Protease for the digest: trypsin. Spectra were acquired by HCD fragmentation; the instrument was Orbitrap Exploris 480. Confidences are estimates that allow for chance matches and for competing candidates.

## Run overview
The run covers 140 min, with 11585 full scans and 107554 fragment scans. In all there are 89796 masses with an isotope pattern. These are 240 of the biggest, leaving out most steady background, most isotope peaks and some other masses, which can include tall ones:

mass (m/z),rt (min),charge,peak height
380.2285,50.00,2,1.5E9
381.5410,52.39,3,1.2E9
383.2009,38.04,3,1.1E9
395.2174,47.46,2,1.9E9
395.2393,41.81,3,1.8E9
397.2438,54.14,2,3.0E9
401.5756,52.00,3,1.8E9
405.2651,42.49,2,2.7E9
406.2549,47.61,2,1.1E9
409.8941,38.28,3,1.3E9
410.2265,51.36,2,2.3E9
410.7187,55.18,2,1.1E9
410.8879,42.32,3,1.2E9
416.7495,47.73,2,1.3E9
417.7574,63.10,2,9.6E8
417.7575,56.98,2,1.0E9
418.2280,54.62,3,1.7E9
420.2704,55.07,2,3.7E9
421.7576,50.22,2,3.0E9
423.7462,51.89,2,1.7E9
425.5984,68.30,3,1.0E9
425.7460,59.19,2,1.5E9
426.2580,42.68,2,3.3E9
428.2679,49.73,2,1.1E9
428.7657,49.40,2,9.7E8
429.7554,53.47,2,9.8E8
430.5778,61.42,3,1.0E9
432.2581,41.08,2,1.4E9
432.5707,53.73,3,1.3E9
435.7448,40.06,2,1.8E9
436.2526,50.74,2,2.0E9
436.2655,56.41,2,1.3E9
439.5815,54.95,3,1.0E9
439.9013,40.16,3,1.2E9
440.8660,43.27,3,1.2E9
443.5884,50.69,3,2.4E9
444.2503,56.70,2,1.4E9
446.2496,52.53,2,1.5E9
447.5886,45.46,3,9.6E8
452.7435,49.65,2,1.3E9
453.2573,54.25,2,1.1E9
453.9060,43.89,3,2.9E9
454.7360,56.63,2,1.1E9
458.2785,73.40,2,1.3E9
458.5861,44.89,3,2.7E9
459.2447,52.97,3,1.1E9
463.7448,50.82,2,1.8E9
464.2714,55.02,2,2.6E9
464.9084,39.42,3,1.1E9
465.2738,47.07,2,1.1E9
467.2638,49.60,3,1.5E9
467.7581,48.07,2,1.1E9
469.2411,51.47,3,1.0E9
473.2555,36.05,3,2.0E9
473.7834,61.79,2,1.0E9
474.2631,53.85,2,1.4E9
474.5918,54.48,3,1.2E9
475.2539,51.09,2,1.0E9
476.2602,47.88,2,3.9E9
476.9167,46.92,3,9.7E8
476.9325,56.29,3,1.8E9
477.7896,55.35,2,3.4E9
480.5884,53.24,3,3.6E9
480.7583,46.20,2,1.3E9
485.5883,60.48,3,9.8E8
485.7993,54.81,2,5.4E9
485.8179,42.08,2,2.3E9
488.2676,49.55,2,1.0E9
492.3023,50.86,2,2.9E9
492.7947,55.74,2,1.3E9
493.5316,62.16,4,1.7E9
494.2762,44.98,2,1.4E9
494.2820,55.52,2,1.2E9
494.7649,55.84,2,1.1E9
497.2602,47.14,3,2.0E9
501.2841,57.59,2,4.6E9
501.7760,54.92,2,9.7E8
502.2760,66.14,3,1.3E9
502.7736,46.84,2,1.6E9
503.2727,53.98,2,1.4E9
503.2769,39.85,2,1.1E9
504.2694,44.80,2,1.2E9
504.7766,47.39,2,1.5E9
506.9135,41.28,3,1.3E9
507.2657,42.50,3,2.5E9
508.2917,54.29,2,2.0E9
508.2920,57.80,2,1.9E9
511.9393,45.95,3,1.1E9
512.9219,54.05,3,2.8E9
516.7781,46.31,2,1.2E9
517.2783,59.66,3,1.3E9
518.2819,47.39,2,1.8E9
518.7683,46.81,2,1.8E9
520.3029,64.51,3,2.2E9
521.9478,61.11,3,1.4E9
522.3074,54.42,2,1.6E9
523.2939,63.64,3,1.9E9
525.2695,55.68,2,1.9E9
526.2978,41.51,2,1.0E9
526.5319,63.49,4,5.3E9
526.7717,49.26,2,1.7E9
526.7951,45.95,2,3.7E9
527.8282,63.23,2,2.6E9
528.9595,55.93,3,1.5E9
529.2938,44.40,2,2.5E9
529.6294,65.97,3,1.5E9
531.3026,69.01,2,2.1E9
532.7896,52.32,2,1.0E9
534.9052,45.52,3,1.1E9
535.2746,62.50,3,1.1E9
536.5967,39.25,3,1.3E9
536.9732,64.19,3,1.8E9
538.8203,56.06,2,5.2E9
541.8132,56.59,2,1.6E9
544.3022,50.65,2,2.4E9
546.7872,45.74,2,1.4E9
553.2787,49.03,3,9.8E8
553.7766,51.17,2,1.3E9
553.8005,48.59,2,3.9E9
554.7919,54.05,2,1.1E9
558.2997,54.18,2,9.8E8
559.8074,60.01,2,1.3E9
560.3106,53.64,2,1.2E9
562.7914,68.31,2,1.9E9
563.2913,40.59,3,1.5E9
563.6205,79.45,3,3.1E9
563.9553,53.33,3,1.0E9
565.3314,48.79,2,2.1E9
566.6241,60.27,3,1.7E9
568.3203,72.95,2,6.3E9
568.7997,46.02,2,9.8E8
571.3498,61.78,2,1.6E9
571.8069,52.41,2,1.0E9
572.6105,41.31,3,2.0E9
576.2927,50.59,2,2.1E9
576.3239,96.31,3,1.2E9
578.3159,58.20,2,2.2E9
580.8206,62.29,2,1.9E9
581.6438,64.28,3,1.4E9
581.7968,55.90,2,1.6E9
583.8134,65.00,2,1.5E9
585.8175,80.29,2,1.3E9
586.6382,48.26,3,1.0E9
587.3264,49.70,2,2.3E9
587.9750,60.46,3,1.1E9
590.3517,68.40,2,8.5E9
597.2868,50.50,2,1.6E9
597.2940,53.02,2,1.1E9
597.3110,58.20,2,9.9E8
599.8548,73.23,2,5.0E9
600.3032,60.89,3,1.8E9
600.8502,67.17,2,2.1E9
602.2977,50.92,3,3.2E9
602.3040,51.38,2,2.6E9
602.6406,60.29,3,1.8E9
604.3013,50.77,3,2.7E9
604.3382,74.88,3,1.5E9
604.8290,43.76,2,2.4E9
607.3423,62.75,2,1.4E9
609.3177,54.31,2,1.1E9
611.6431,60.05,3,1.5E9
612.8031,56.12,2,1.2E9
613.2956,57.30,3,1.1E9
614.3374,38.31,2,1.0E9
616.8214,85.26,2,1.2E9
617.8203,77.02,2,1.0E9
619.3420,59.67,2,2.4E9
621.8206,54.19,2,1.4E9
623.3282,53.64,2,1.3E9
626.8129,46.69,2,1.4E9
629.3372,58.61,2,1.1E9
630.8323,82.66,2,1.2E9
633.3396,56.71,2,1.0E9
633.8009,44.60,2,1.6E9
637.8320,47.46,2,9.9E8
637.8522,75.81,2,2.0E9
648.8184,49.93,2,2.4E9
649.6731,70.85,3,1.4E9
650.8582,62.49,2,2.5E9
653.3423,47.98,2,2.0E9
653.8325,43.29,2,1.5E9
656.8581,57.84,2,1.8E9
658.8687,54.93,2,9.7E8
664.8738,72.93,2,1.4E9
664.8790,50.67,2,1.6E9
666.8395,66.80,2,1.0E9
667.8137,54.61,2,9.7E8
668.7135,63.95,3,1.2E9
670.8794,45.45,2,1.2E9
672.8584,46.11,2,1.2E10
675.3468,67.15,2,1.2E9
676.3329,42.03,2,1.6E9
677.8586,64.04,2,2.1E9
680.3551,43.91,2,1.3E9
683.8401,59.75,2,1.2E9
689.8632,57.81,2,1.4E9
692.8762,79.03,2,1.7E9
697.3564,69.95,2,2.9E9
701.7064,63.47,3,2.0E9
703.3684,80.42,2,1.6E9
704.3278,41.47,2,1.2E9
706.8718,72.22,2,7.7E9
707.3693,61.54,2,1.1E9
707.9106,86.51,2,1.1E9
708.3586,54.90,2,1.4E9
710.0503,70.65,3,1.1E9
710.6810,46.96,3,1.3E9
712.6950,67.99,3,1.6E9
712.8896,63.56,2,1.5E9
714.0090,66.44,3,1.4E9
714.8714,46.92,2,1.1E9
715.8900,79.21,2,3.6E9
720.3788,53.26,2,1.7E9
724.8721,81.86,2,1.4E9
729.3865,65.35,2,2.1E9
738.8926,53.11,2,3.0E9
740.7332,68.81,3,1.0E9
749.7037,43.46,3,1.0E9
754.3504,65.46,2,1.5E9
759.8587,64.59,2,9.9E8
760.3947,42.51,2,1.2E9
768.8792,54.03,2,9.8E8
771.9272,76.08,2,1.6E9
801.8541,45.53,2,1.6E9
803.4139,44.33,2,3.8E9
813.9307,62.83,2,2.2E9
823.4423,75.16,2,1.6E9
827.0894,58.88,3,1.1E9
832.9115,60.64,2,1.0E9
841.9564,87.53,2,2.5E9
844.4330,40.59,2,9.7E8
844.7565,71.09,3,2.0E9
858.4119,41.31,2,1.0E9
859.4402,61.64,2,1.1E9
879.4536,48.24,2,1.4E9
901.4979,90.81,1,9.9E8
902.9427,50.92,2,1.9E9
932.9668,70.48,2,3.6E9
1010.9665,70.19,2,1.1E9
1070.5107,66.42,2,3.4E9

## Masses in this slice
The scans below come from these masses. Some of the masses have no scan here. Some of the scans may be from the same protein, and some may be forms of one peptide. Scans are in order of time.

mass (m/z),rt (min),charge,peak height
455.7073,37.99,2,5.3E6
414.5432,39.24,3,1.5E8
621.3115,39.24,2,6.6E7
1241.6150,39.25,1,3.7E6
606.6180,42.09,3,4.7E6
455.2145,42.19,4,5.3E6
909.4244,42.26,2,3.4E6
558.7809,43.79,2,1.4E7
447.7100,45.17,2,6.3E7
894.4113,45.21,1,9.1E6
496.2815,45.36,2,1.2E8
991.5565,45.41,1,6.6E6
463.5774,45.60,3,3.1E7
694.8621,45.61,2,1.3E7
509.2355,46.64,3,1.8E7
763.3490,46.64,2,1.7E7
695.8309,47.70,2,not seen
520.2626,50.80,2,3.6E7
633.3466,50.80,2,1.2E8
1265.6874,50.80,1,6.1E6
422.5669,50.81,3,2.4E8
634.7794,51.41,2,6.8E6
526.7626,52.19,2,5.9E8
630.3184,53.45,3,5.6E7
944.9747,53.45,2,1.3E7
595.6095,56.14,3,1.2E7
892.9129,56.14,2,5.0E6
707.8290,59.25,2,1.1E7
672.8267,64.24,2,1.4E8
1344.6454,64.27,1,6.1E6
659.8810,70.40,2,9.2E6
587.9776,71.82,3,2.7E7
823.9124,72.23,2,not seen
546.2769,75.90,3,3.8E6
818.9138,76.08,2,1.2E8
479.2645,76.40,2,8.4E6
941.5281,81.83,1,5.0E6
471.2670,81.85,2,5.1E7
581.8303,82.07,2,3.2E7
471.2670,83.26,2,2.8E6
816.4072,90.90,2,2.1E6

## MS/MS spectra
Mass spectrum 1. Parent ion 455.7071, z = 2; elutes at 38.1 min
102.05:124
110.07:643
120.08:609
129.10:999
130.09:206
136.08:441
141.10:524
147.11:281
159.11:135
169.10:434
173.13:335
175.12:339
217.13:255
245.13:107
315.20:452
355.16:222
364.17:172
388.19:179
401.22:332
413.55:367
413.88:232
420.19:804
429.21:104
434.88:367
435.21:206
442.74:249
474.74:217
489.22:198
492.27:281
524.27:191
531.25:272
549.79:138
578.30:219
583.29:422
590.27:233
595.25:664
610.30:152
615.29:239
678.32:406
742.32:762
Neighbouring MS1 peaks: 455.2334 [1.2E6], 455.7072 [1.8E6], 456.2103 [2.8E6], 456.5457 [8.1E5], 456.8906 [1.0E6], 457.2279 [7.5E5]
Identified fragments:
175.12: y1
595.25: y5
742.32: y6
420.19: y7 2+
169.10: b2
531.25: y5-CH4SO
678.32: y6-CH4SO
388.19: y7-CH4SO 2+
141.10: a2
102.05: Imm-E
120.08: Imm-F
Proposed peptide: APFGSM[+15.9949]ER
Est. probability: 99%
Next best: none
Protein: Threonine--tRNA ligase (thrS, A0AAQ0LP66, Bacteroides intestinalis)

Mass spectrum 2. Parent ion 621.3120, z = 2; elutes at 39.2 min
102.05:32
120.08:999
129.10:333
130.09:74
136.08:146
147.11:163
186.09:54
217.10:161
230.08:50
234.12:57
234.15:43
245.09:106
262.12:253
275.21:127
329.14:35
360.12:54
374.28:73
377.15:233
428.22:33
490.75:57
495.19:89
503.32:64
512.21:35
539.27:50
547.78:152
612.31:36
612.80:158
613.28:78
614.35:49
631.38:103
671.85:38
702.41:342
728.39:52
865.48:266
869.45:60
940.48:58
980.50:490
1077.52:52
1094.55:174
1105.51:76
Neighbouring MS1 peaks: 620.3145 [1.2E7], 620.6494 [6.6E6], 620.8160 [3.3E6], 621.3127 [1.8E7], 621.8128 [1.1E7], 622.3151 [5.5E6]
Identified fragments:
147.11: y1
275.21: y2
374.28: y3
503.32: y4
631.38: y5
702.41: y6
865.48: y7
980.50: y8
490.75: y8 2+
1094.55: y9
547.78: y9 2+
262.12: b2
377.15: b3
129.10: y1-H2O
130.09: y1-NH3
614.35: y5-NH3
539.27: y9-NH3 2+
245.09: b2-NH3
360.12: b3-NH3
612.80: prec-NH3 2+
230.08: int(ND)
329.14: int(AQE)
428.22: int(AQEV)
102.05: Imm-E
120.08: Imm-F
136.08: Imm-Y
Proposed peptide: FNDYAQEVKK
Est. probability: 99%
Next best: none
Protein: Threonine--tRNA ligase (thrS, A0AAQ0LP66, Bacteroides intestinalis)

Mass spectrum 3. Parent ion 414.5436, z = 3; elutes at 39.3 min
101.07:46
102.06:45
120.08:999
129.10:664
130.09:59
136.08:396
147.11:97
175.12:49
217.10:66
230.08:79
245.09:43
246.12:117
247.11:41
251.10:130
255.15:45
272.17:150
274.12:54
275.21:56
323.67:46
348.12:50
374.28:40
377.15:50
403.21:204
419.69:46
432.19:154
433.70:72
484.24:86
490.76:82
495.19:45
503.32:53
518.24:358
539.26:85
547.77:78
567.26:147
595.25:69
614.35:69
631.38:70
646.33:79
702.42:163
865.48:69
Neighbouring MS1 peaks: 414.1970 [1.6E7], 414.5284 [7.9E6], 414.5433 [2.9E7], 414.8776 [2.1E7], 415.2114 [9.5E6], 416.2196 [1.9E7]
Same neutral mass as scan 2, in a different charge state and at about the same time. Recurring here: scan 2's y2, y3, y4, y5, y6, y7, y8 2+ and y9 2+.
Identified fragments:
147.11: y1
275.21: y2
374.28: y3
503.32: y4
631.38: y5
702.42: y6
865.48: y7
490.76: y8 2+
547.77: y9 2+
377.15: b3
129.10: y1-H2O
130.09: y1-NH3
614.35: y5-NH3
245.09: b2-NH3
230.08: int(ND)
101.07: Imm-Q
102.06: Imm-E
120.08: Imm-F
136.08: Imm-Y
Proposed peptide: FNDYAQEVKK
Est. probability: 99%
Next best: none
Protein: Threonine--tRNA ligase (thrS, A0AAQ0LP66, Bacteroides intestinalis)

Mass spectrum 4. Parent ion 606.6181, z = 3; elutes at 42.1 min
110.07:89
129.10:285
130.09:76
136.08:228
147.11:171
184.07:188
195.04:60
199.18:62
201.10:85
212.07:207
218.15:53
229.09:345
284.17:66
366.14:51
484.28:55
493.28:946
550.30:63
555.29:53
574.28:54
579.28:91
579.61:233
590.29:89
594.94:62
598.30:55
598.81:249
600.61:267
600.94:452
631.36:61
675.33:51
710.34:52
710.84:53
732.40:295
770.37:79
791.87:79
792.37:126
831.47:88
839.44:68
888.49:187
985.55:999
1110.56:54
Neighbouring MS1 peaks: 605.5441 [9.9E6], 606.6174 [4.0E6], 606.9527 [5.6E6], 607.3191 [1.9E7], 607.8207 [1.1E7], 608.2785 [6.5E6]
Identified fragments:
147.11: y1
218.15: y2
770.37: y6
129.10: y1-H2O
130.09: y1-NH3
600.61: prec-H2O 3+
600.94: prec-NH3 3+
Proposed peptide: QGEGDKGTM[+15.9949]KFEEFAK
Est. probability: 55%
Next best: none
Protein: Threonine--tRNA ligase (thrS, A0AAQ0LP66, Bacteroides intestinalis), if the peptide is right
Apparently also in the isolation window: NNPGVTYALHK (2+), giving b2 229.09, y2 284.17, y5 631.36, y6 732.40, y7 831.47, y8 888.49, y9 985.55

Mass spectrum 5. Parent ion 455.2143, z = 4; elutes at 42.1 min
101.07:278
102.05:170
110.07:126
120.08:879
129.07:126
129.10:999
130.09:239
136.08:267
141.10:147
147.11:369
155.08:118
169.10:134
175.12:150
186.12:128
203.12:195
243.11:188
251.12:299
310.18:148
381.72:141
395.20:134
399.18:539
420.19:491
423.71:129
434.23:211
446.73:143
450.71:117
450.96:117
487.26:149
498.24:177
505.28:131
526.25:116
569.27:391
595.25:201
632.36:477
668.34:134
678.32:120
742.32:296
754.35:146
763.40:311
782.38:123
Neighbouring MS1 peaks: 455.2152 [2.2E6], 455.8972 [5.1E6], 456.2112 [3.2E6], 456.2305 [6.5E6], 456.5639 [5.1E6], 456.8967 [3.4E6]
Identified fragments:
147.11: y1
399.18: b11 3+
129.10: y1-H2O
130.09: y1-NH3
101.07: a1
450.71: prec-H2O 4+
450.96: prec-NH3 4+
102.05: Imm-E
120.08: Imm-F
Proposed peptide: QGEGDKGTM[+15.9949]KFEEFAK
Est. probability: 60%
Next best: none
Protein: Threonine--tRNA ligase (thrS, A0AAQ0LP66, Bacteroides intestinalis), if the peptide is right
Apparently also in the isolation window: GANVAGFM[+15.9949]K (2+), giving b2 129.07, b3 243.11, y4 498.24, y5 569.27, y6 668.34, y7 782.38

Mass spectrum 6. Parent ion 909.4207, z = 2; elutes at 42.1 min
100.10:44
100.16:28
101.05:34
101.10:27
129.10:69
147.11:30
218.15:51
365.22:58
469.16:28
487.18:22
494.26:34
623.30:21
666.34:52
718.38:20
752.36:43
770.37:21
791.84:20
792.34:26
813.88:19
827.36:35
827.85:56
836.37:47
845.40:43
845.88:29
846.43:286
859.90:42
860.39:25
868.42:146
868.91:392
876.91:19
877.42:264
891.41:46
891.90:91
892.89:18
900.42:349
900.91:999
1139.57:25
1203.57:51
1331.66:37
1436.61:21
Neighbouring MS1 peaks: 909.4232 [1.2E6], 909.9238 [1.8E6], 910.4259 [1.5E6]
Identified fragments:
147.11: y1
218.15: y2
365.22: y3
494.26: y4
623.30: y5
770.37: y6
1203.57: y10
1331.66: y11
666.34: y11 2+
752.36: y13 2+
845.40: y15 2+
487.18: b5
836.37: b15 2+
129.10: y1-H2O
1139.57: y10-CH4SO
469.16: b5-H2O
1436.61: b13-NH3
791.84: b14-H2O 2+
792.34: b14-NH3 2+
827.36: b15-H2O 2+
827.85: b15-NH3 2+
877.42: prec-CH4SO 2+
900.42: prec-H2O 2+
900.91: prec-NH3 2+
Proposed peptide: QGEGDKGTM[+15.9949]KFEEFAK
Est. probability: 90%
Next best: QGEGDKGTMKYEEFAK (5%)
Another sequence also explains some of the peaks.
Protein: Threonine--tRNA ligase (thrS, A0AAQ0LP66, Bacteroides intestinalis)

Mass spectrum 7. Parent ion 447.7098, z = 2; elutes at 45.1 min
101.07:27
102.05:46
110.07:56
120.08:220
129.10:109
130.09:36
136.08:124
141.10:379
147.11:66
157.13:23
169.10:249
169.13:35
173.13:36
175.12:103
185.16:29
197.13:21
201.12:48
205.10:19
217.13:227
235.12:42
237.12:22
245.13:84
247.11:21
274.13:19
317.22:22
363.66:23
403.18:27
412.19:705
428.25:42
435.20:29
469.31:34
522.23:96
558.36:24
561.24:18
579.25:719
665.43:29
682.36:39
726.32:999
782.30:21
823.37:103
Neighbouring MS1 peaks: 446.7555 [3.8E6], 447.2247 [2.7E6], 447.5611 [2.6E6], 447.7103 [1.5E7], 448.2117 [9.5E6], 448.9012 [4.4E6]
Compared with scan 1, the neutral mass is about 15.99 Da lighter. Shared peaks include that scan's b2 and y1. Shifted by that mass, divided by the ion's charge: scan 1's y5 to 579.25, y6 to 726.32, y7 2+ to 412.19.
Identified fragments:
175.12: y1
435.20: y3
522.23: y4
579.25: y5
726.32: y6
363.66: y6 2+
823.37: y7
412.19: y7 2+
169.10: b2
561.24: y5-H2O
141.10: a2
205.10: int(FG)
217.13: int(PF-CO)
245.13: int(PF)
102.05: Imm-E
120.08: Imm-F
Proposed peptide: APFGSMER
Est. probability: 99%
Next best: none
Protein: Threonine--tRNA ligase (thrS, A0AAQ0LP66, Bacteroides intestinalis)

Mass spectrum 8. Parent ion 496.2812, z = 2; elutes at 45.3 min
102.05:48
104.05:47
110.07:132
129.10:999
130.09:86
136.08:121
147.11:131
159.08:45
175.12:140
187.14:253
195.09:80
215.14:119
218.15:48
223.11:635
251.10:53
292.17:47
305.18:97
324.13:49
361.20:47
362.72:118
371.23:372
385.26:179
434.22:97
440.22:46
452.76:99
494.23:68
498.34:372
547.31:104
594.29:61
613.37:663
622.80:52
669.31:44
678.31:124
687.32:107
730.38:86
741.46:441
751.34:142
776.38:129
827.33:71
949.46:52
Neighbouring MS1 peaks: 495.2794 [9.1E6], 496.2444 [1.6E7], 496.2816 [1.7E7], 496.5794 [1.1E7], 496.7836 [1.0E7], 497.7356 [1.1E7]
Identified fragments:
175.12: y1
385.26: y3
498.34: y4
613.37: y5
741.46: y6
371.23: y6 2+
452.76: y7 2+
251.10: b2
494.23: b4
362.72: y6-NH3 2+
223.11: a2
292.17: int(YK)
136.08: Imm-Y
Proposed peptide: SYKDLPLR
Est. probability: 99%
Next best: none
Protein: Threonine--tRNA ligase (thrS, A0AAQ0LP66, Bacteroides intestinalis)
Apparently also in the isolation window: IEGHTEC[+57.0215]LIESAK (3+), giving y1 147.11, y2 218.15, y3 305.18, y4 434.22, y5 547.31, b7 827.33, y8 949.46

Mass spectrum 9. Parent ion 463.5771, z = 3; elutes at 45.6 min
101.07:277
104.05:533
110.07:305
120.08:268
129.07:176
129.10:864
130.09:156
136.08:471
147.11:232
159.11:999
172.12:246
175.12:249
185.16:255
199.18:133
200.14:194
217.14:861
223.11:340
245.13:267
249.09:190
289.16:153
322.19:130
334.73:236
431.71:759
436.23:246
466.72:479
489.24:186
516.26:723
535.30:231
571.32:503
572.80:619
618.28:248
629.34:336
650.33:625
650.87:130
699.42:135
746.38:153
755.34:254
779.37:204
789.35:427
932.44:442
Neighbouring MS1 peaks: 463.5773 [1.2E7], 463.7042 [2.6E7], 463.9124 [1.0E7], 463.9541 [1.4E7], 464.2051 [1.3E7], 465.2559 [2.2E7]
Identified fragments:
175.12: y1
289.16: y2
489.24: y4
618.28: y5
746.38: y6
932.44: y8
466.72: y8 2+
516.26: y9 2+
572.80: y10 2+
629.34: y11 2+
245.13: b2
217.14: a2
104.05: Imm-M
Proposed peptide: MLIVGEKEAENR
Est. probability: 99%
Next best: none
Protein: Threonine--tRNA ligase (thrS, A0AAQ0LP66, Bacteroides intestinalis)

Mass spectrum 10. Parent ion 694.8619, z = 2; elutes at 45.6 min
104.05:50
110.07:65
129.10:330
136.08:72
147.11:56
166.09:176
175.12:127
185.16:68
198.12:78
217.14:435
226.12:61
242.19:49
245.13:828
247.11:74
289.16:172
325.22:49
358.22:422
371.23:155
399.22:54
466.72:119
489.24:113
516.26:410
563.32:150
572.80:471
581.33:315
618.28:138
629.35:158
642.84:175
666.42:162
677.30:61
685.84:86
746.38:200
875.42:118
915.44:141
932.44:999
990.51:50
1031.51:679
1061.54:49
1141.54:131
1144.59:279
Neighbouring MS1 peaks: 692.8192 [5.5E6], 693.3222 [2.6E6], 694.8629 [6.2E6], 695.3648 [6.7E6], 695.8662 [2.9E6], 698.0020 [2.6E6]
Same neutral mass as scan 9, in a different charge state and at about the same time. The peaks in common include that scan's y4, y5, y6, y8, y8 2+, y9 2+, y10 2+ and y11 2+.
Identified fragments:
175.12: y1
289.16: y2
489.24: y4
618.28: y5
746.38: y6
875.42: y7
932.44: y8
466.72: y8 2+
1031.51: y9
516.26: y9 2+
1144.59: y10
572.80: y10 2+
629.35: y11 2+
245.13: b2
358.22: b3
217.14: a2
399.22: int(IVGE)
104.05: Imm-M
Proposed peptide: MLIVGEKEAENR
Est. probability: 99%
Next best: none
Protein: Threonine--tRNA ligase (thrS, A0AAQ0LP66, Bacteroides intestinalis)

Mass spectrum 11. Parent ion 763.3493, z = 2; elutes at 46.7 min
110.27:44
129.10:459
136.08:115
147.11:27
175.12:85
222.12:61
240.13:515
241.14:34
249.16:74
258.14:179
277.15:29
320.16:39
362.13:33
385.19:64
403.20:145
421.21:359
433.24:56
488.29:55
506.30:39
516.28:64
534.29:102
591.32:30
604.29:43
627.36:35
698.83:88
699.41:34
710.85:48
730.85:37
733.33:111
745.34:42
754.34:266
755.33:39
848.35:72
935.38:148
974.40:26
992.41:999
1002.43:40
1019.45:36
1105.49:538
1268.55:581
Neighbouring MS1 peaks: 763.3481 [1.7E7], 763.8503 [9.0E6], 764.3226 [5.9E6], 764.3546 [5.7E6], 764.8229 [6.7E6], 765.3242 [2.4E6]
Identified fragments:
175.12: y1
604.29: y4
733.33: y5
848.35: y6
935.38: y7
992.41: y8
1105.49: y9
1268.55: y10
698.83: y11 2+
258.14: b2
421.21: b3
534.29: b4
591.32: b5
974.40: y8-H2O
240.13: b2-H2O
403.20: b3-H2O
516.28: b4-H2O
506.30: a4
754.34: prec-H2O 2+
249.16: int(YI-CO)
277.15: int(YI)
136.08: Imm-Y
Proposed peptide: EKYIGSDENWER
Est. probability: 99%
Next best: none
Protein: Threonine--tRNA ligase (thrS, A0AAQ0LP66, Bacteroides intestinalis)

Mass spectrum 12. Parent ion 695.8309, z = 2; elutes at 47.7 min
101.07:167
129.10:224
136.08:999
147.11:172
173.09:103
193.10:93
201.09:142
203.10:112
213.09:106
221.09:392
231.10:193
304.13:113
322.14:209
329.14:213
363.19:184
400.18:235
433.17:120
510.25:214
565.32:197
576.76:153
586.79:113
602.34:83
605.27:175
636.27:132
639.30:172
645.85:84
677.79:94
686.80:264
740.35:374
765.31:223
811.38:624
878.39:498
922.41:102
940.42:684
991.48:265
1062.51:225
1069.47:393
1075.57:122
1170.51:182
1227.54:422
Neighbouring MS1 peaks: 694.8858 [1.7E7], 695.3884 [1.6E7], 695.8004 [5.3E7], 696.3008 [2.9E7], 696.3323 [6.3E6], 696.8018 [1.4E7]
Identified fragments:
147.11: y1
636.27: y5
765.31: y6
878.39: y7
991.48: y8
1062.51: y9
201.09: b2
329.14: b3
400.18: b4
129.10: y1-H2O
586.79: y10-H2O 2+
173.09: a2
101.07: Imm-Q
Proposed peptide: AEQAIIEAC[+57.0215]EEK
Est. probability: 99%
Next best: none
Protein: Threonine--tRNA ligase (thrS, A0AAQ0LP66, Bacteroides intestinalis)
Apparently also in the isolation window: YGTEEATEFSEK (2+), giving b2 221.09, b3 322.14, y3 363.19, y4 510.25, y5 639.30, y6 740.35, y7 811.38, y8 940.42, y9 1069.47, y10 1170.51, y11 1227.54

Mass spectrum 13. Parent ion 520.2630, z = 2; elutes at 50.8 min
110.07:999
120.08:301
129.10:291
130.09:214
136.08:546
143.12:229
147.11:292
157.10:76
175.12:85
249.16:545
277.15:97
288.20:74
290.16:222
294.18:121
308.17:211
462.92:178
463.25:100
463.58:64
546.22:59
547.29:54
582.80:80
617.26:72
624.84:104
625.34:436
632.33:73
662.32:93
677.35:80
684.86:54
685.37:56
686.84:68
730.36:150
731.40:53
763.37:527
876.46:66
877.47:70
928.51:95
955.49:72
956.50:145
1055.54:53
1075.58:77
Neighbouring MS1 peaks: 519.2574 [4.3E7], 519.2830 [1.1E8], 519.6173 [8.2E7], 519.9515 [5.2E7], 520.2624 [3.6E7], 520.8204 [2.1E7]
Identified fragments:
147.11: y1
662.32: y6
763.37: y7
876.46: y8
277.15: b2
129.10: y1-H2O
130.09: y1-NH3
249.16: a2
110.07: Imm-H
136.08: Imm-Y
877.47: y8 M+1
Proposed peptide: YITSGHYAK
Est. probability: 98%
Next best: none
Protein: Threonine--tRNA ligase (thrS, A0AAQ0LP66, Bacteroides intestinalis)

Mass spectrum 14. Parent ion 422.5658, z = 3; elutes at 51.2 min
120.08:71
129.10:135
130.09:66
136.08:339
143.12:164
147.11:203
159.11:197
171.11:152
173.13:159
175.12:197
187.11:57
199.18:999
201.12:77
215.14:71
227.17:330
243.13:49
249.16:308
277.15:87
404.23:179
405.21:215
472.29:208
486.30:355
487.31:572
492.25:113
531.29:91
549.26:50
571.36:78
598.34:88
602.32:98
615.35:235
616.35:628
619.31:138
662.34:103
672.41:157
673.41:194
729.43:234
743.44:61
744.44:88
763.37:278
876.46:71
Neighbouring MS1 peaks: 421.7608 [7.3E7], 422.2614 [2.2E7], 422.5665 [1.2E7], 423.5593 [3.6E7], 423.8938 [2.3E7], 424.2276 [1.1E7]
Against scan 13, this peptide measures about 226.16 Da heavier. The two peak together, so the shorter may have broken off the longer in the ion source. The peaks in common include scan 13's y1, y7 and y8.
Identified fragments:
147.11: y1
763.37: y7
876.46: y8
227.17: b2
129.10: y1-H2O
130.09: y1-NH3
201.12: y2-NH3
199.18: a2
136.08: Imm-Y
Proposed peptide: LLYITSGHYAK
Est. probability: 90%
Next best: none
Protein: Threonine--tRNA ligase (thrS, A0AAQ0LP66, Bacteroides intestinalis)
Apparently also in the isolation window: VATVSLPR (2+), giving b2 171.11, y1 175.12, y4 472.29, y5 571.36, y6 672.41, y7 743.44

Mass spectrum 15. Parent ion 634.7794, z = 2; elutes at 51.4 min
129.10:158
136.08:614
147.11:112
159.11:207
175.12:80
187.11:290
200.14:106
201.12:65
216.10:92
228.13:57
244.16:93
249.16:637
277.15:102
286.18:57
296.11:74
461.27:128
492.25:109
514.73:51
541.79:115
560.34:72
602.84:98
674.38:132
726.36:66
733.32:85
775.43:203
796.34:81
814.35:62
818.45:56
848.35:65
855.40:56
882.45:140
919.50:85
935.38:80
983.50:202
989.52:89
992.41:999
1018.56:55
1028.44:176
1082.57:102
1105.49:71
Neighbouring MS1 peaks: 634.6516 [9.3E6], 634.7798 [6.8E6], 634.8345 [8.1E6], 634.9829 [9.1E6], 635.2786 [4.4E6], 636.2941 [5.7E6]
Compared with scan 11, the neutral mass is about 257.14 Da lighter. Shared peaks include scan 11's y1, y5, y6, y7, y8 and y9. Shifted by that mass: that scan's b4 to 277.15 (b2 here).
Identified fragments:
175.12: y1
733.32: y5
848.35: y6
935.38: y7
992.41: y8
1105.49: y9
277.15: b2
249.16: a2
136.08: Imm-Y
Proposed peptide: YIGSDENWER
Est. probability: 99%
Next best: none
Protein: Threonine--tRNA ligase (thrS, A0AAQ0LP66, Bacteroides intestinalis)
Apparently also in the isolation window: NLC[+57.0215]HSTTVDVTNVSQVK (3+), giving y1 147.11, b2 228.13, y4 461.27, y5 560.34, y6 674.38, y7 775.43, b7 814.35, y9 989.52, b9 1028.44

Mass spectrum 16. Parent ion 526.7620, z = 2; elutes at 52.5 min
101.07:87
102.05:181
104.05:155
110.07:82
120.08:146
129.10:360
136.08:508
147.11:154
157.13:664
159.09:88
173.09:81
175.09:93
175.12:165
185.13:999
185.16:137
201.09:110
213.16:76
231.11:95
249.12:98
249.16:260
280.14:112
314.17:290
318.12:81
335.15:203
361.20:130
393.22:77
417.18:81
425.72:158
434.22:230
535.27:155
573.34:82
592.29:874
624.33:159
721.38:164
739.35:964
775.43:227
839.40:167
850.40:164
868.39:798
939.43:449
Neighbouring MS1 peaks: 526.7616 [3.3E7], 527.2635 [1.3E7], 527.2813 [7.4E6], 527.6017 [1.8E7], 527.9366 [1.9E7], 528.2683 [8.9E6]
Identified fragments:
175.12: y1
335.15: y2
434.22: y3
535.27: y4
592.29: y5
739.35: y6
868.39: y7
939.43: y8
185.13: b2
314.17: b3
318.12: y2-NH3
157.13: a2
173.09: int(AE-CO)
201.09: int(AE)
102.05: Imm-E
120.08: Imm-F
Proposed peptide: IAEFGTVC[+57.0215]R
Est. probability: 50%
Next best: LAEFGTVC[+57.0215]R (50%)
Mass alone cannot separate the I and L versions.
Protein: Threonine--tRNA ligase (thrS, A0AAQ0LP66, Bacteroides intestinalis)

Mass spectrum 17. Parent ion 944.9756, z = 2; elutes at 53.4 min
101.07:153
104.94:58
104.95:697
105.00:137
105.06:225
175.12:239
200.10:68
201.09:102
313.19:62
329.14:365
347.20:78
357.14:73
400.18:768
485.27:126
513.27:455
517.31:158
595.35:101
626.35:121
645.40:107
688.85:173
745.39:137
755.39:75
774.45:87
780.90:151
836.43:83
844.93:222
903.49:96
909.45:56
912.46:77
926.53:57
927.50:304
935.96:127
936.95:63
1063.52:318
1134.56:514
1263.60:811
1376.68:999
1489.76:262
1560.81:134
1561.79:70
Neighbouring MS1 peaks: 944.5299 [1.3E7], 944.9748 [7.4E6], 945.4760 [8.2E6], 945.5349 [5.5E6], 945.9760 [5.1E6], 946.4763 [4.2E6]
Relative to scan 12, the neutral mass is about 498.29 Da heavier. The peaks in common include that scan's b2, b3 and b4. Shifted by that mass: that scan's y1 to 645.40 (y6 here), y5 to 1134.56 (y10 here), y6 to 1263.60 (y11 here), y7 to 1376.68 (y12 here), y8 to 1489.76 (y13 here).
Identified fragments:
175.12: y1
347.20: y3
517.31: y5
645.40: y6
774.45: y7
903.49: y8
1063.52: y9
1134.56: y10
1263.60: y11
1376.68: y12
688.85: y12 2+
1489.76: y13
745.39: y13 2+
1560.81: y14
780.90: y14 2+
844.93: y15 2+
909.45: y16 2+
201.09: b2
329.14: b3
400.18: b4
513.27: b5
626.35: b6
755.39: b7
836.43: y15-NH3 2+
485.27: a5
935.96: prec-H2O 2+
200.10: int(QA)
313.19: int(QAI)
101.07: Imm-Q
Proposed peptide: AEQAIIEAC[+57.0215]EEKGLTAR
Est. probability: 99%
Next best: none
Protein: Threonine--tRNA ligase (thrS, A0AAQ0LP66, Bacteroides intestinalis)

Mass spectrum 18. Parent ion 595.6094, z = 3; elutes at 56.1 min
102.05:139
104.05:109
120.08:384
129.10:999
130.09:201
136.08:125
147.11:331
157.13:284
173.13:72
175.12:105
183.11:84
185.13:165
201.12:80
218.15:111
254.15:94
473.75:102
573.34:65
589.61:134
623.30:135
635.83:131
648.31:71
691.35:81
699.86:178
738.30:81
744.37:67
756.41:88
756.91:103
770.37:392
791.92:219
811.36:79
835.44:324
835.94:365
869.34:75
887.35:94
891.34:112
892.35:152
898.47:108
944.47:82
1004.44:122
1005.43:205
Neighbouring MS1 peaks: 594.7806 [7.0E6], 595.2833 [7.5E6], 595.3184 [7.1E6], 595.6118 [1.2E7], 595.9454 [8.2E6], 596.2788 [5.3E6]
Relative to scan 6, this peptide measures about 33.02 Da lighter. Shared peaks include that scan's y1, y2, y5 and y6.
Identified fragments:
147.11: y1
218.15: y2
183.11: y3 2+
623.30: y5
770.37: y6
898.47: y7
744.37: y13 2+
887.35: b9
129.10: y1-H2O
130.09: y1-NH3
201.12: y2-NH3
738.30: b8-H2O
869.34: b9-H2O
589.61: prec-H2O 3+
102.05: Imm-E
104.05: Imm-M
120.08: Imm-F
Proposed peptide: [-17.0265]-QGEGDKGTMKFEEFAK
Est. probability: 90%
Next best: none
Protein: Threonine--tRNA ligase (thrS, A0AAQ0LP66, Bacteroides intestinalis)

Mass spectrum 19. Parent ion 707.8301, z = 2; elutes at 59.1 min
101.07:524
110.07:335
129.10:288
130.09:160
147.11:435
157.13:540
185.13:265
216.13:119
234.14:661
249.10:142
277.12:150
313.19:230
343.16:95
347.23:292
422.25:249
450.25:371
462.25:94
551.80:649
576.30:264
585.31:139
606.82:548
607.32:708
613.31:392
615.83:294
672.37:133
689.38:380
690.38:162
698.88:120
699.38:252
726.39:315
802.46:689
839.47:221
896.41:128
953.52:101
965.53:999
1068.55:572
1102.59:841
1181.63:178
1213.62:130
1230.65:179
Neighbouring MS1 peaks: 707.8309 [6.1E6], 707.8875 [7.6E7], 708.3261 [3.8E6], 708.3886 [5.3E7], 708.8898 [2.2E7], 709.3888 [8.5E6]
Identified fragments:
147.11: y1
896.41: y8
277.12: b2
129.10: y1-H2O
130.09: y1-NH3
101.07: Imm-Q
Proposed peptide: FELEYTGADNQK
Est. probability: 90%
Next best: none
Protein: Threonine--tRNA ligase (thrS, A0AAQ0LP66, Bacteroides intestinalis)
Apparently also in the isolation window: AIQHYLLNDLSK (2+), giving b2 185.13, y2 234.14, b3 313.19, y3 347.23, b4 450.25, y4 462.25, y5 576.30, b5 613.31, y6 689.38, b6 726.39, y7 802.46, b7 839.47, b8 953.52, y8 965.53, b9 1068.55, y9 1102.59, b10 1181.63, y10 1230.65

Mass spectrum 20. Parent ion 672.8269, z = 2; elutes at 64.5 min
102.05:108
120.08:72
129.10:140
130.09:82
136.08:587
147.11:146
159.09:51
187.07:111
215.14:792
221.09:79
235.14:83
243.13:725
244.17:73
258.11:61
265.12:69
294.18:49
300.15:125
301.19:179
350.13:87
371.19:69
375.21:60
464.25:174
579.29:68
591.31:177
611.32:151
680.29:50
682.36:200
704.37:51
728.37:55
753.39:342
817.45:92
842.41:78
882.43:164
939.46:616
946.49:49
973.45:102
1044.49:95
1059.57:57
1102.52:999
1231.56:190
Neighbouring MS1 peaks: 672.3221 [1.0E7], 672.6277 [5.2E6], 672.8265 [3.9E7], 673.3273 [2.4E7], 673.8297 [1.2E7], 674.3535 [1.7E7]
Identified fragments:
147.11: y1
244.17: y2
301.19: y3
464.25: y4
611.32: y5
682.36: y6
753.39: y7
882.43: y8
939.46: y9
1102.52: y10
1231.56: y11
243.13: b2
129.10: y1-H2O
130.09: y1-NH3
215.14: a2
187.07: int(GE)
221.09: int(YG)
258.11: int(GEA)
350.13: int(EYG)
102.05: Imm-E
120.08: Imm-F
136.08: Imm-Y
Proposed peptide: IEYGEAAFYGPK
Est. probability: 99%
Next best: none
Protein: Threonine--tRNA ligase (thrS, A0AAQ0LP66, Bacteroides intestinalis)
Apparently also in the isolation window: GVELEINSTNIR (2+), giving y6 704.37, y7 817.45, y8 946.49, y9 1059.57

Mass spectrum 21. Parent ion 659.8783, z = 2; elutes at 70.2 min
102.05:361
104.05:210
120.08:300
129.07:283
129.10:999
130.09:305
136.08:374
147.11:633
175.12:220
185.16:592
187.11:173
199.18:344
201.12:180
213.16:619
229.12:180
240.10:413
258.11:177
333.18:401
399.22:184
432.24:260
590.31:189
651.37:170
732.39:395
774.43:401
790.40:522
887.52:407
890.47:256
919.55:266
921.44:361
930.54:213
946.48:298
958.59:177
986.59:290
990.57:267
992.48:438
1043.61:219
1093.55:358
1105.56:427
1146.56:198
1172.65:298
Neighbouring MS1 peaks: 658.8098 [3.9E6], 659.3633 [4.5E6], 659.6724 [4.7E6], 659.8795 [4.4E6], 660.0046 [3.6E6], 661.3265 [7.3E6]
Identified fragments:
147.11: y1
333.18: y3
432.24: y4
774.43: b6
887.52: b7
986.59: b8
1043.61: b9
1172.65: b10
129.10: y1-H2O
130.09: y1-NH3
958.59: a8
651.37: prec-NH3 2+
399.22: int(IVGE)
102.05: Imm-E
104.05: Imm-M
136.08: Imm-Y
Proposed peptide: RIPYMLIVGEK
Est. probability: 99%
Next best: none
Protein: Threonine--tRNA ligase (thrS, A0AAQ0LP66, Bacteroides intestinalis)
Apparently also in the isolation window: VSEM[+15.9949]IDKLVDVAAAEKDK (3+), giving b2 187.11, y5 590.31, y7 732.39, y9 946.48, b10 1146.56

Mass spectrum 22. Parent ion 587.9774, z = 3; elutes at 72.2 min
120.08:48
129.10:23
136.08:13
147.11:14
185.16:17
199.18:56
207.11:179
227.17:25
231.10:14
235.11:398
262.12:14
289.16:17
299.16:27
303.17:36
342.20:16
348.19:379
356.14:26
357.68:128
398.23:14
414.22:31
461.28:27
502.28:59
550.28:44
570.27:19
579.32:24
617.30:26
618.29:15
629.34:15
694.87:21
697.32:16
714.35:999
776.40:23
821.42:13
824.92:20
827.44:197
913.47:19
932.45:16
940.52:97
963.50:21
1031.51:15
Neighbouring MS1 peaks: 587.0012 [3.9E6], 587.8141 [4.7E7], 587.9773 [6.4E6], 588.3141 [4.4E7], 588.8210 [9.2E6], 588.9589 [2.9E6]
Compared with scan 9, the neutral mass is about 373.20 Da heavier. The peaks in common include that scan's y2, y5, y8 and y11 2+.
Identified fragments:
289.16: y2
618.29: y5
932.45: y8
1031.51: y9
629.34: y11 2+
694.87: y12 2+
776.40: y13 2+
824.92: y14 2+
550.28: y14 3+
136.08: Imm-Y
Proposed peptide: IPYMLIVGEKEAENR
Est. probability: 90%
Next best: none
Protein: Threonine--tRNA ligase (thrS, A0AAQ0LP66, Bacteroides intestinalis)

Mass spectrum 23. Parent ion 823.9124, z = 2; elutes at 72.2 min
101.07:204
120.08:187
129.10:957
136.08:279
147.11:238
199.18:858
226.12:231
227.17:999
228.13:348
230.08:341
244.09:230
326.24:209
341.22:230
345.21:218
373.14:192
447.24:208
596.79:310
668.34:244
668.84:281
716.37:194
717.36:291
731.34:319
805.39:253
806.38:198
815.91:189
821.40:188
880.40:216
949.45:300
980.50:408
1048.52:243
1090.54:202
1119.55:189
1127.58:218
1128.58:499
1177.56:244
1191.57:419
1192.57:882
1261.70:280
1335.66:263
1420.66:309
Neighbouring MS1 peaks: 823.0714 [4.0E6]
Identified fragments:
447.24: y3
821.40: y6
949.45: y7
1048.52: y8
1177.56: y9
1420.66: y11
227.17: b2
341.22: b3
199.18: a2
373.14: int(NEE)
101.07: Imm-Q
Proposed peptide: ILNEEVQNM[+15.9949]INKW
Est. probability: 99%
Next best: none
Protein: Threonine--tRNA ligase (thrS, A0AAQ0LP66, Bacteroides intestinalis)

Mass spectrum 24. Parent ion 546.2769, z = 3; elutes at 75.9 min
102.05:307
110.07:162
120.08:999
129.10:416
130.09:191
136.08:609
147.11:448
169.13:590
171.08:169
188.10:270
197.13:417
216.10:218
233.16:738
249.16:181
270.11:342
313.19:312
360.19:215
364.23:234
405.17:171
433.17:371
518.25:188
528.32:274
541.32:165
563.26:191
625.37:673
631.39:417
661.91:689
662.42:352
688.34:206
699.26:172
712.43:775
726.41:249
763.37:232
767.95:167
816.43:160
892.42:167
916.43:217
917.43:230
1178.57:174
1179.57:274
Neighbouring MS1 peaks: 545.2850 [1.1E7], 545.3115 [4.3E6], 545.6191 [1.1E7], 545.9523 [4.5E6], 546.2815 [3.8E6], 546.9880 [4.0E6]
Identified fragments:
147.11: y1
528.32: y5
625.37: y6
313.19: y6 2+
726.41: y7
699.26: b5
129.10: y1-H2O
130.09: y1-NH3
102.05: Imm-E
136.08: Imm-Y
Proposed peptide: YDYQEVITPPIGNK
Est. probability: 90%
Next best: none
Protein: Threonine--tRNA ligase (thrS, A0AAQ0LP66, Bacteroides intestinalis)

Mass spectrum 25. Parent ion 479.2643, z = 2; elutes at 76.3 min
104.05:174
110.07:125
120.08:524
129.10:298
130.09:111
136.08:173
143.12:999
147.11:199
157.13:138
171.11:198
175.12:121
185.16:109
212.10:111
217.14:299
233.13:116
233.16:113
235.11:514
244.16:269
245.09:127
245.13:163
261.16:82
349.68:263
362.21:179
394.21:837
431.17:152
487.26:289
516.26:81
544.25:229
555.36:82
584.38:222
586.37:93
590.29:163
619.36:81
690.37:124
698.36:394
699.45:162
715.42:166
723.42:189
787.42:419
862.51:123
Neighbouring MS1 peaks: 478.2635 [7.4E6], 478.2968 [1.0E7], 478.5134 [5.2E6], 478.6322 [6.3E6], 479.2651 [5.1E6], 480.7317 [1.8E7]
Identified fragments:
147.11: y1
244.16: y2
690.37: y5
787.42: y6
394.21: y6 2+
171.11: b2
129.10: y1-H2O
130.09: y1-NH3
723.42: y6-CH4SO
362.21: y6-CH4SO 2+
143.12: a2
431.17: int(PM[+15.9949]W)
544.25: int(LPM[+15.9949]W)
104.05: Imm-M
Proposed peptide: GLPM[+15.9949]WLPK
Est. probability: 98%
Next best: none
Protein: Threonine--tRNA ligase (thrS, A0AAQ0LP66, Bacteroides intestinalis)

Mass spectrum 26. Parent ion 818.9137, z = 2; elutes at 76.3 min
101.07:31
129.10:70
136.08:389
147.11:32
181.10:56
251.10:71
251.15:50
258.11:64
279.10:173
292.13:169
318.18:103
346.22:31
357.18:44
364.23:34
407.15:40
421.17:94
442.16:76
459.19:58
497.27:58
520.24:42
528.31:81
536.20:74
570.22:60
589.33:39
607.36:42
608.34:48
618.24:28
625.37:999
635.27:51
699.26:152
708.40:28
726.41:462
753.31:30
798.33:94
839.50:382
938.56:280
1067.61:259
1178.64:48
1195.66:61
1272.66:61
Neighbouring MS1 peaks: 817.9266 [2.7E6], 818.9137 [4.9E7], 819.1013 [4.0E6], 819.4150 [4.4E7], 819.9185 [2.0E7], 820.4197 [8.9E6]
Same neutral mass as scan 24, in a different charge state and at about the same time. The peaks in common include that scan's b5, y1, y5, y6 and y7.
Identified fragments:
147.11: y1
318.18: y3
528.31: y5
625.37: y6
726.41: y7
839.50: y8
938.56: y9
1067.61: y10
1195.66: y11
279.10: b2
442.16: b3
570.22: b4
699.26: b5
798.33: b6
129.10: y1-H2O
608.34: y6-NH3
708.40: y7-H2O
1178.64: y11-NH3
589.33: y11-H2O 2+
251.10: a2
258.11: int(QE)
292.13: int(YQ)
357.18: int(QEV)
407.15: int(DYQ)
421.17: int(YQE)
520.24: int(YQEV)
536.20: int(DYQE)
101.07: Imm-Q
136.08: Imm-Y
Proposed peptide: YDYQEVITPPIGNK
Est. probability: 99%
Next best: none
Protein: Threonine--tRNA ligase (thrS, A0AAQ0LP66, Bacteroides intestinalis)

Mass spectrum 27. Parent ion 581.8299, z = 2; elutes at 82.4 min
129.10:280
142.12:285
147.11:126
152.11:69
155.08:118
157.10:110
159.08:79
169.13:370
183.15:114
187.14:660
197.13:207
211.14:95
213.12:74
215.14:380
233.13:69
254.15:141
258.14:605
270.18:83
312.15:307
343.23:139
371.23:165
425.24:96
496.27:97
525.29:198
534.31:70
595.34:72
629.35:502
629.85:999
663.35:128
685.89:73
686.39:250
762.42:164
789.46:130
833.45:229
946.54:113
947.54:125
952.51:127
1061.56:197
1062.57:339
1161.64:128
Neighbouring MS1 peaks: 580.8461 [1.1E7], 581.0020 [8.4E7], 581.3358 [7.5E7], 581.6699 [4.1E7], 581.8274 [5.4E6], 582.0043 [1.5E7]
Identified fragments:
147.11: y1
789.46: y7
952.51: y8
525.29: y9 2+
211.14: b2
129.10: y1-H2O
258.14: y2-H2O
183.15: a2
Proposed peptide: IPYMLIVGEK
Est. probability: 90%
Next best: none
Protein: Threonine--tRNA ligase (thrS, A0AAQ0LP66, Bacteroides intestinalis)
Apparently also in the isolation window: ITGVIPVDLAVEQMKK (3+), giving b2 215.14, b4 371.23, y4 534.31, y5 663.35, y6 762.42, y7 833.45, y8 946.54, y9 1061.56

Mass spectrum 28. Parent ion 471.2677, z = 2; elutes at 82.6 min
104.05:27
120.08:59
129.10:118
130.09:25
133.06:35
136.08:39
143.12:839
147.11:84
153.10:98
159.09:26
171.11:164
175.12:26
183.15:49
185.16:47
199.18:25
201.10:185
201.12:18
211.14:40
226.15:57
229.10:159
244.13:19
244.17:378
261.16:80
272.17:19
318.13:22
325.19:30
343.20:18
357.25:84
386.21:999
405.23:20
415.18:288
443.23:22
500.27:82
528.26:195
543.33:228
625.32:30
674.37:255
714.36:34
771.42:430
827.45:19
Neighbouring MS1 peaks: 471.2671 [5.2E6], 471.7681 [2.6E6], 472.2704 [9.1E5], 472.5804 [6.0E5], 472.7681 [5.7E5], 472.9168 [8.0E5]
Compared with scan 25, the neutral mass is about 15.99 Da lighter. Recurring here: scan 25's b2, y1 and y2. Moved by the same mass, divided by the ion's charge: scan 25's y5 to 674.37, y6 to 771.42, y6 2+ to 386.21.
Identified fragments:
147.11: y1
244.17: y2
357.25: y3
543.33: y4
674.37: y5
771.42: y6
386.21: y6 2+
171.11: b2
129.10: y1-H2O
130.09: y1-NH3
226.15: y2-H2O
153.10: b2-H2O
143.12: a2
183.15: int(LP-CO)
201.10: int(PM-CO)
211.14: int(LP)
229.10: int(PM)
318.13: int(MW)
415.18: int(PMW)
528.26: int(LPMW)
625.32: int(PMWLP)
104.05: Imm-M
159.09: Imm-W
Proposed peptide: GLPMWLPK
Est. probability: 99%
Next best: none
Protein: Threonine--tRNA ligase (thrS, A0AAQ0LP66, Bacteroides intestinalis)

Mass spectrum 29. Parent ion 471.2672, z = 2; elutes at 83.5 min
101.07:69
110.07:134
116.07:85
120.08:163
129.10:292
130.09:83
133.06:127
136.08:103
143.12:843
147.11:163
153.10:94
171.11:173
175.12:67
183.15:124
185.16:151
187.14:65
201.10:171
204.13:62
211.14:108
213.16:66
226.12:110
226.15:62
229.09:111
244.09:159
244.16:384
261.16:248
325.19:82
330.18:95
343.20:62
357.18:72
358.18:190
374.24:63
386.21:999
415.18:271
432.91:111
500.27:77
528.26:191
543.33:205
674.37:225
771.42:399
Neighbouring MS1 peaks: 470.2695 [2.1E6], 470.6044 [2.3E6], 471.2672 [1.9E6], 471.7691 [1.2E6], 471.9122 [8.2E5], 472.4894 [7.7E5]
The same precursor as scan 28. Shared peaks include that scan's b2, y1, y2, y4, y5, y6 and y6 2+.
Identified fragments:
147.11: y1
244.16: y2
543.33: y4
674.37: y5
771.42: y6
386.21: y6 2+
171.11: b2
129.10: y1-H2O
130.09: y1-NH3
153.10: b2-H2O
143.12: a2
183.15: int(LP-CO)
211.14: int(LP)
415.18: int(PMW)
528.26: int(LPMW)
Proposed peptide: GLPMWLPK
Est. probability: 99%
Next best: none
Protein: Threonine--tRNA ligase (thrS, A0AAQ0LP66, Bacteroides intestinalis)

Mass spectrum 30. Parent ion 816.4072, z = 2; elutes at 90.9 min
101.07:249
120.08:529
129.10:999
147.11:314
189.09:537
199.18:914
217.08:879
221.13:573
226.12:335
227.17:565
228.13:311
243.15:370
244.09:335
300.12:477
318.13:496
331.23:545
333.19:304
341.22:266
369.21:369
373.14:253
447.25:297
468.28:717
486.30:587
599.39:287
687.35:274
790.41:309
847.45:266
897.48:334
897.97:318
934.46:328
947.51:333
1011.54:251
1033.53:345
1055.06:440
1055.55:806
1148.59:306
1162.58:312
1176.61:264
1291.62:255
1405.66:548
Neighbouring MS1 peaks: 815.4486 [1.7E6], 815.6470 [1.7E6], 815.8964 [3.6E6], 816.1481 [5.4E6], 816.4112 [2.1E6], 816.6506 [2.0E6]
Relative to scan 23, the neutral mass is about 15.01 Da lighter. Shared peaks include that scan's b2, b3 and y3. Moved by the same mass: that scan's y7 to 934.46, y8 to 1033.53, y9 to 1162.58, y11 to 1405.66.
Identified fragments:
333.19: y2
447.25: y3
934.46: y7
1033.53: y8
1162.58: y9
1291.62: y10
1405.66: y11
227.17: b2
341.22: b3
199.18: a2
373.14: int(NEE)
101.07: Imm-Q
Proposed peptide: ILNEEVQN[+0.9840]MINKW
Est. probability: 70%
Next best: ILNEEVQ[+0.9840]NMINKW (15%)
Same sequence; the site is what is uncertain.
Protein: Threonine--tRNA ligase (thrS, A0AAQ0LP66, Bacteroides intestinalis)

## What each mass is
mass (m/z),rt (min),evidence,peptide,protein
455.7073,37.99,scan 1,APFGSM[+15.9949]ER,thrS
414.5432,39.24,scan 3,FNDYAQEVKK,thrS
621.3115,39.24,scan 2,FNDYAQEVKK,thrS
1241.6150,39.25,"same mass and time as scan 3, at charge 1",FNDYAQEVKK,thrS
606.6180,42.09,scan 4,QGEGDKGTM[+15.9949]KFEEFAK (uncertain),"thrS, if the peptide is right"
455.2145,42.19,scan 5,QGEGDKGTM[+15.9949]KFEEFAK (uncertain),"thrS, if the peptide is right"
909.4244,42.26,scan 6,QGEGDKGTM[+15.9949]KFEEFAK,thrS
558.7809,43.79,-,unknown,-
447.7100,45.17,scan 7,APFGSMER,thrS
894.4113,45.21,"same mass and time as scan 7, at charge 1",APFGSMER,thrS
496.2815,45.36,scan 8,SYKDLPLR,thrS
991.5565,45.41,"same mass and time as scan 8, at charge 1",SYKDLPLR,thrS
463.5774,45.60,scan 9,MLIVGEKEAENR,thrS
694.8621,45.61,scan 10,MLIVGEKEAENR,thrS
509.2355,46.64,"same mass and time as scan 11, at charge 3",EKYIGSDENWER,thrS
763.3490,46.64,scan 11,EKYIGSDENWER,thrS
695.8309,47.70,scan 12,AEQAIIEAC[+57.0215]EEK,thrS
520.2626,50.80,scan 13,YITSGHYAK,thrS
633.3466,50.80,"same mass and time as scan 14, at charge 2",LLYITSGHYAK,thrS
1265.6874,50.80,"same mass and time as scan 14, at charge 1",LLYITSGHYAK,thrS
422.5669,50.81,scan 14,LLYITSGHYAK,thrS
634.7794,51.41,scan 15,YIGSDENWER,thrS
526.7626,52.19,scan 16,IAEFGTVC[+57.0215]R (I or L uncertain),thrS
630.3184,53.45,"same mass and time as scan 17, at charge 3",AEQAIIEAC[+57.0215]EEKGLTAR,thrS
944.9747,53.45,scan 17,AEQAIIEAC[+57.0215]EEKGLTAR,thrS
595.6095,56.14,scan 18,[-17.0265]-QGEGDKGTMKFEEFAK,thrS
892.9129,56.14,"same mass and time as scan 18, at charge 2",[-17.0265]-QGEGDKGTMKFEEFAK,thrS
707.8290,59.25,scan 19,FELEYTGADNQK,thrS
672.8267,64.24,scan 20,IEYGEAAFYGPK,thrS
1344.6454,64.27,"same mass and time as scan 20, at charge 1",IEYGEAAFYGPK,thrS
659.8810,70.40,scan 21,RIPYMLIVGEK,thrS
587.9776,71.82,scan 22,IPYMLIVGEKEAENR,thrS
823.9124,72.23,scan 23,ILNEEVQNM[+15.9949]INKW,thrS
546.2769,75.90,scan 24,YDYQEVITPPIGNK,thrS
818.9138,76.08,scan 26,YDYQEVITPPIGNK,thrS
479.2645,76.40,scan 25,GLPM[+15.9949]WLPK,thrS
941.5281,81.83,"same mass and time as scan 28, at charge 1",GLPMWLPK,thrS
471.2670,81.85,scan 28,GLPMWLPK,thrS
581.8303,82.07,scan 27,IPYMLIVGEK,thrS
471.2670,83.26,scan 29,GLPMWLPK,thrS
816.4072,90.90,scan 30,ILNEEVQN[+0.9840]MINKW (site uncertain),thrS

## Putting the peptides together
- Scans 1, 2, 3, 6, 7, 8, 9, 10, 11, 12, 13, 14, 15, 16, 17, 18, 19, 20, 21, 22, 23, 24, 25, 26, 27, 28, 29 and 30: 20 peptides of Threonine--tRNA ligase (thrS, A0AAQ0LP66, Bacteroides intestinalis). These scans cover residues 262-269, 288-312, 350-366, 432-472, 500-511, 520-527, 558-567, 596-611 and 618-646 of its 646 residues. Scans 4 and 5 may belong here too.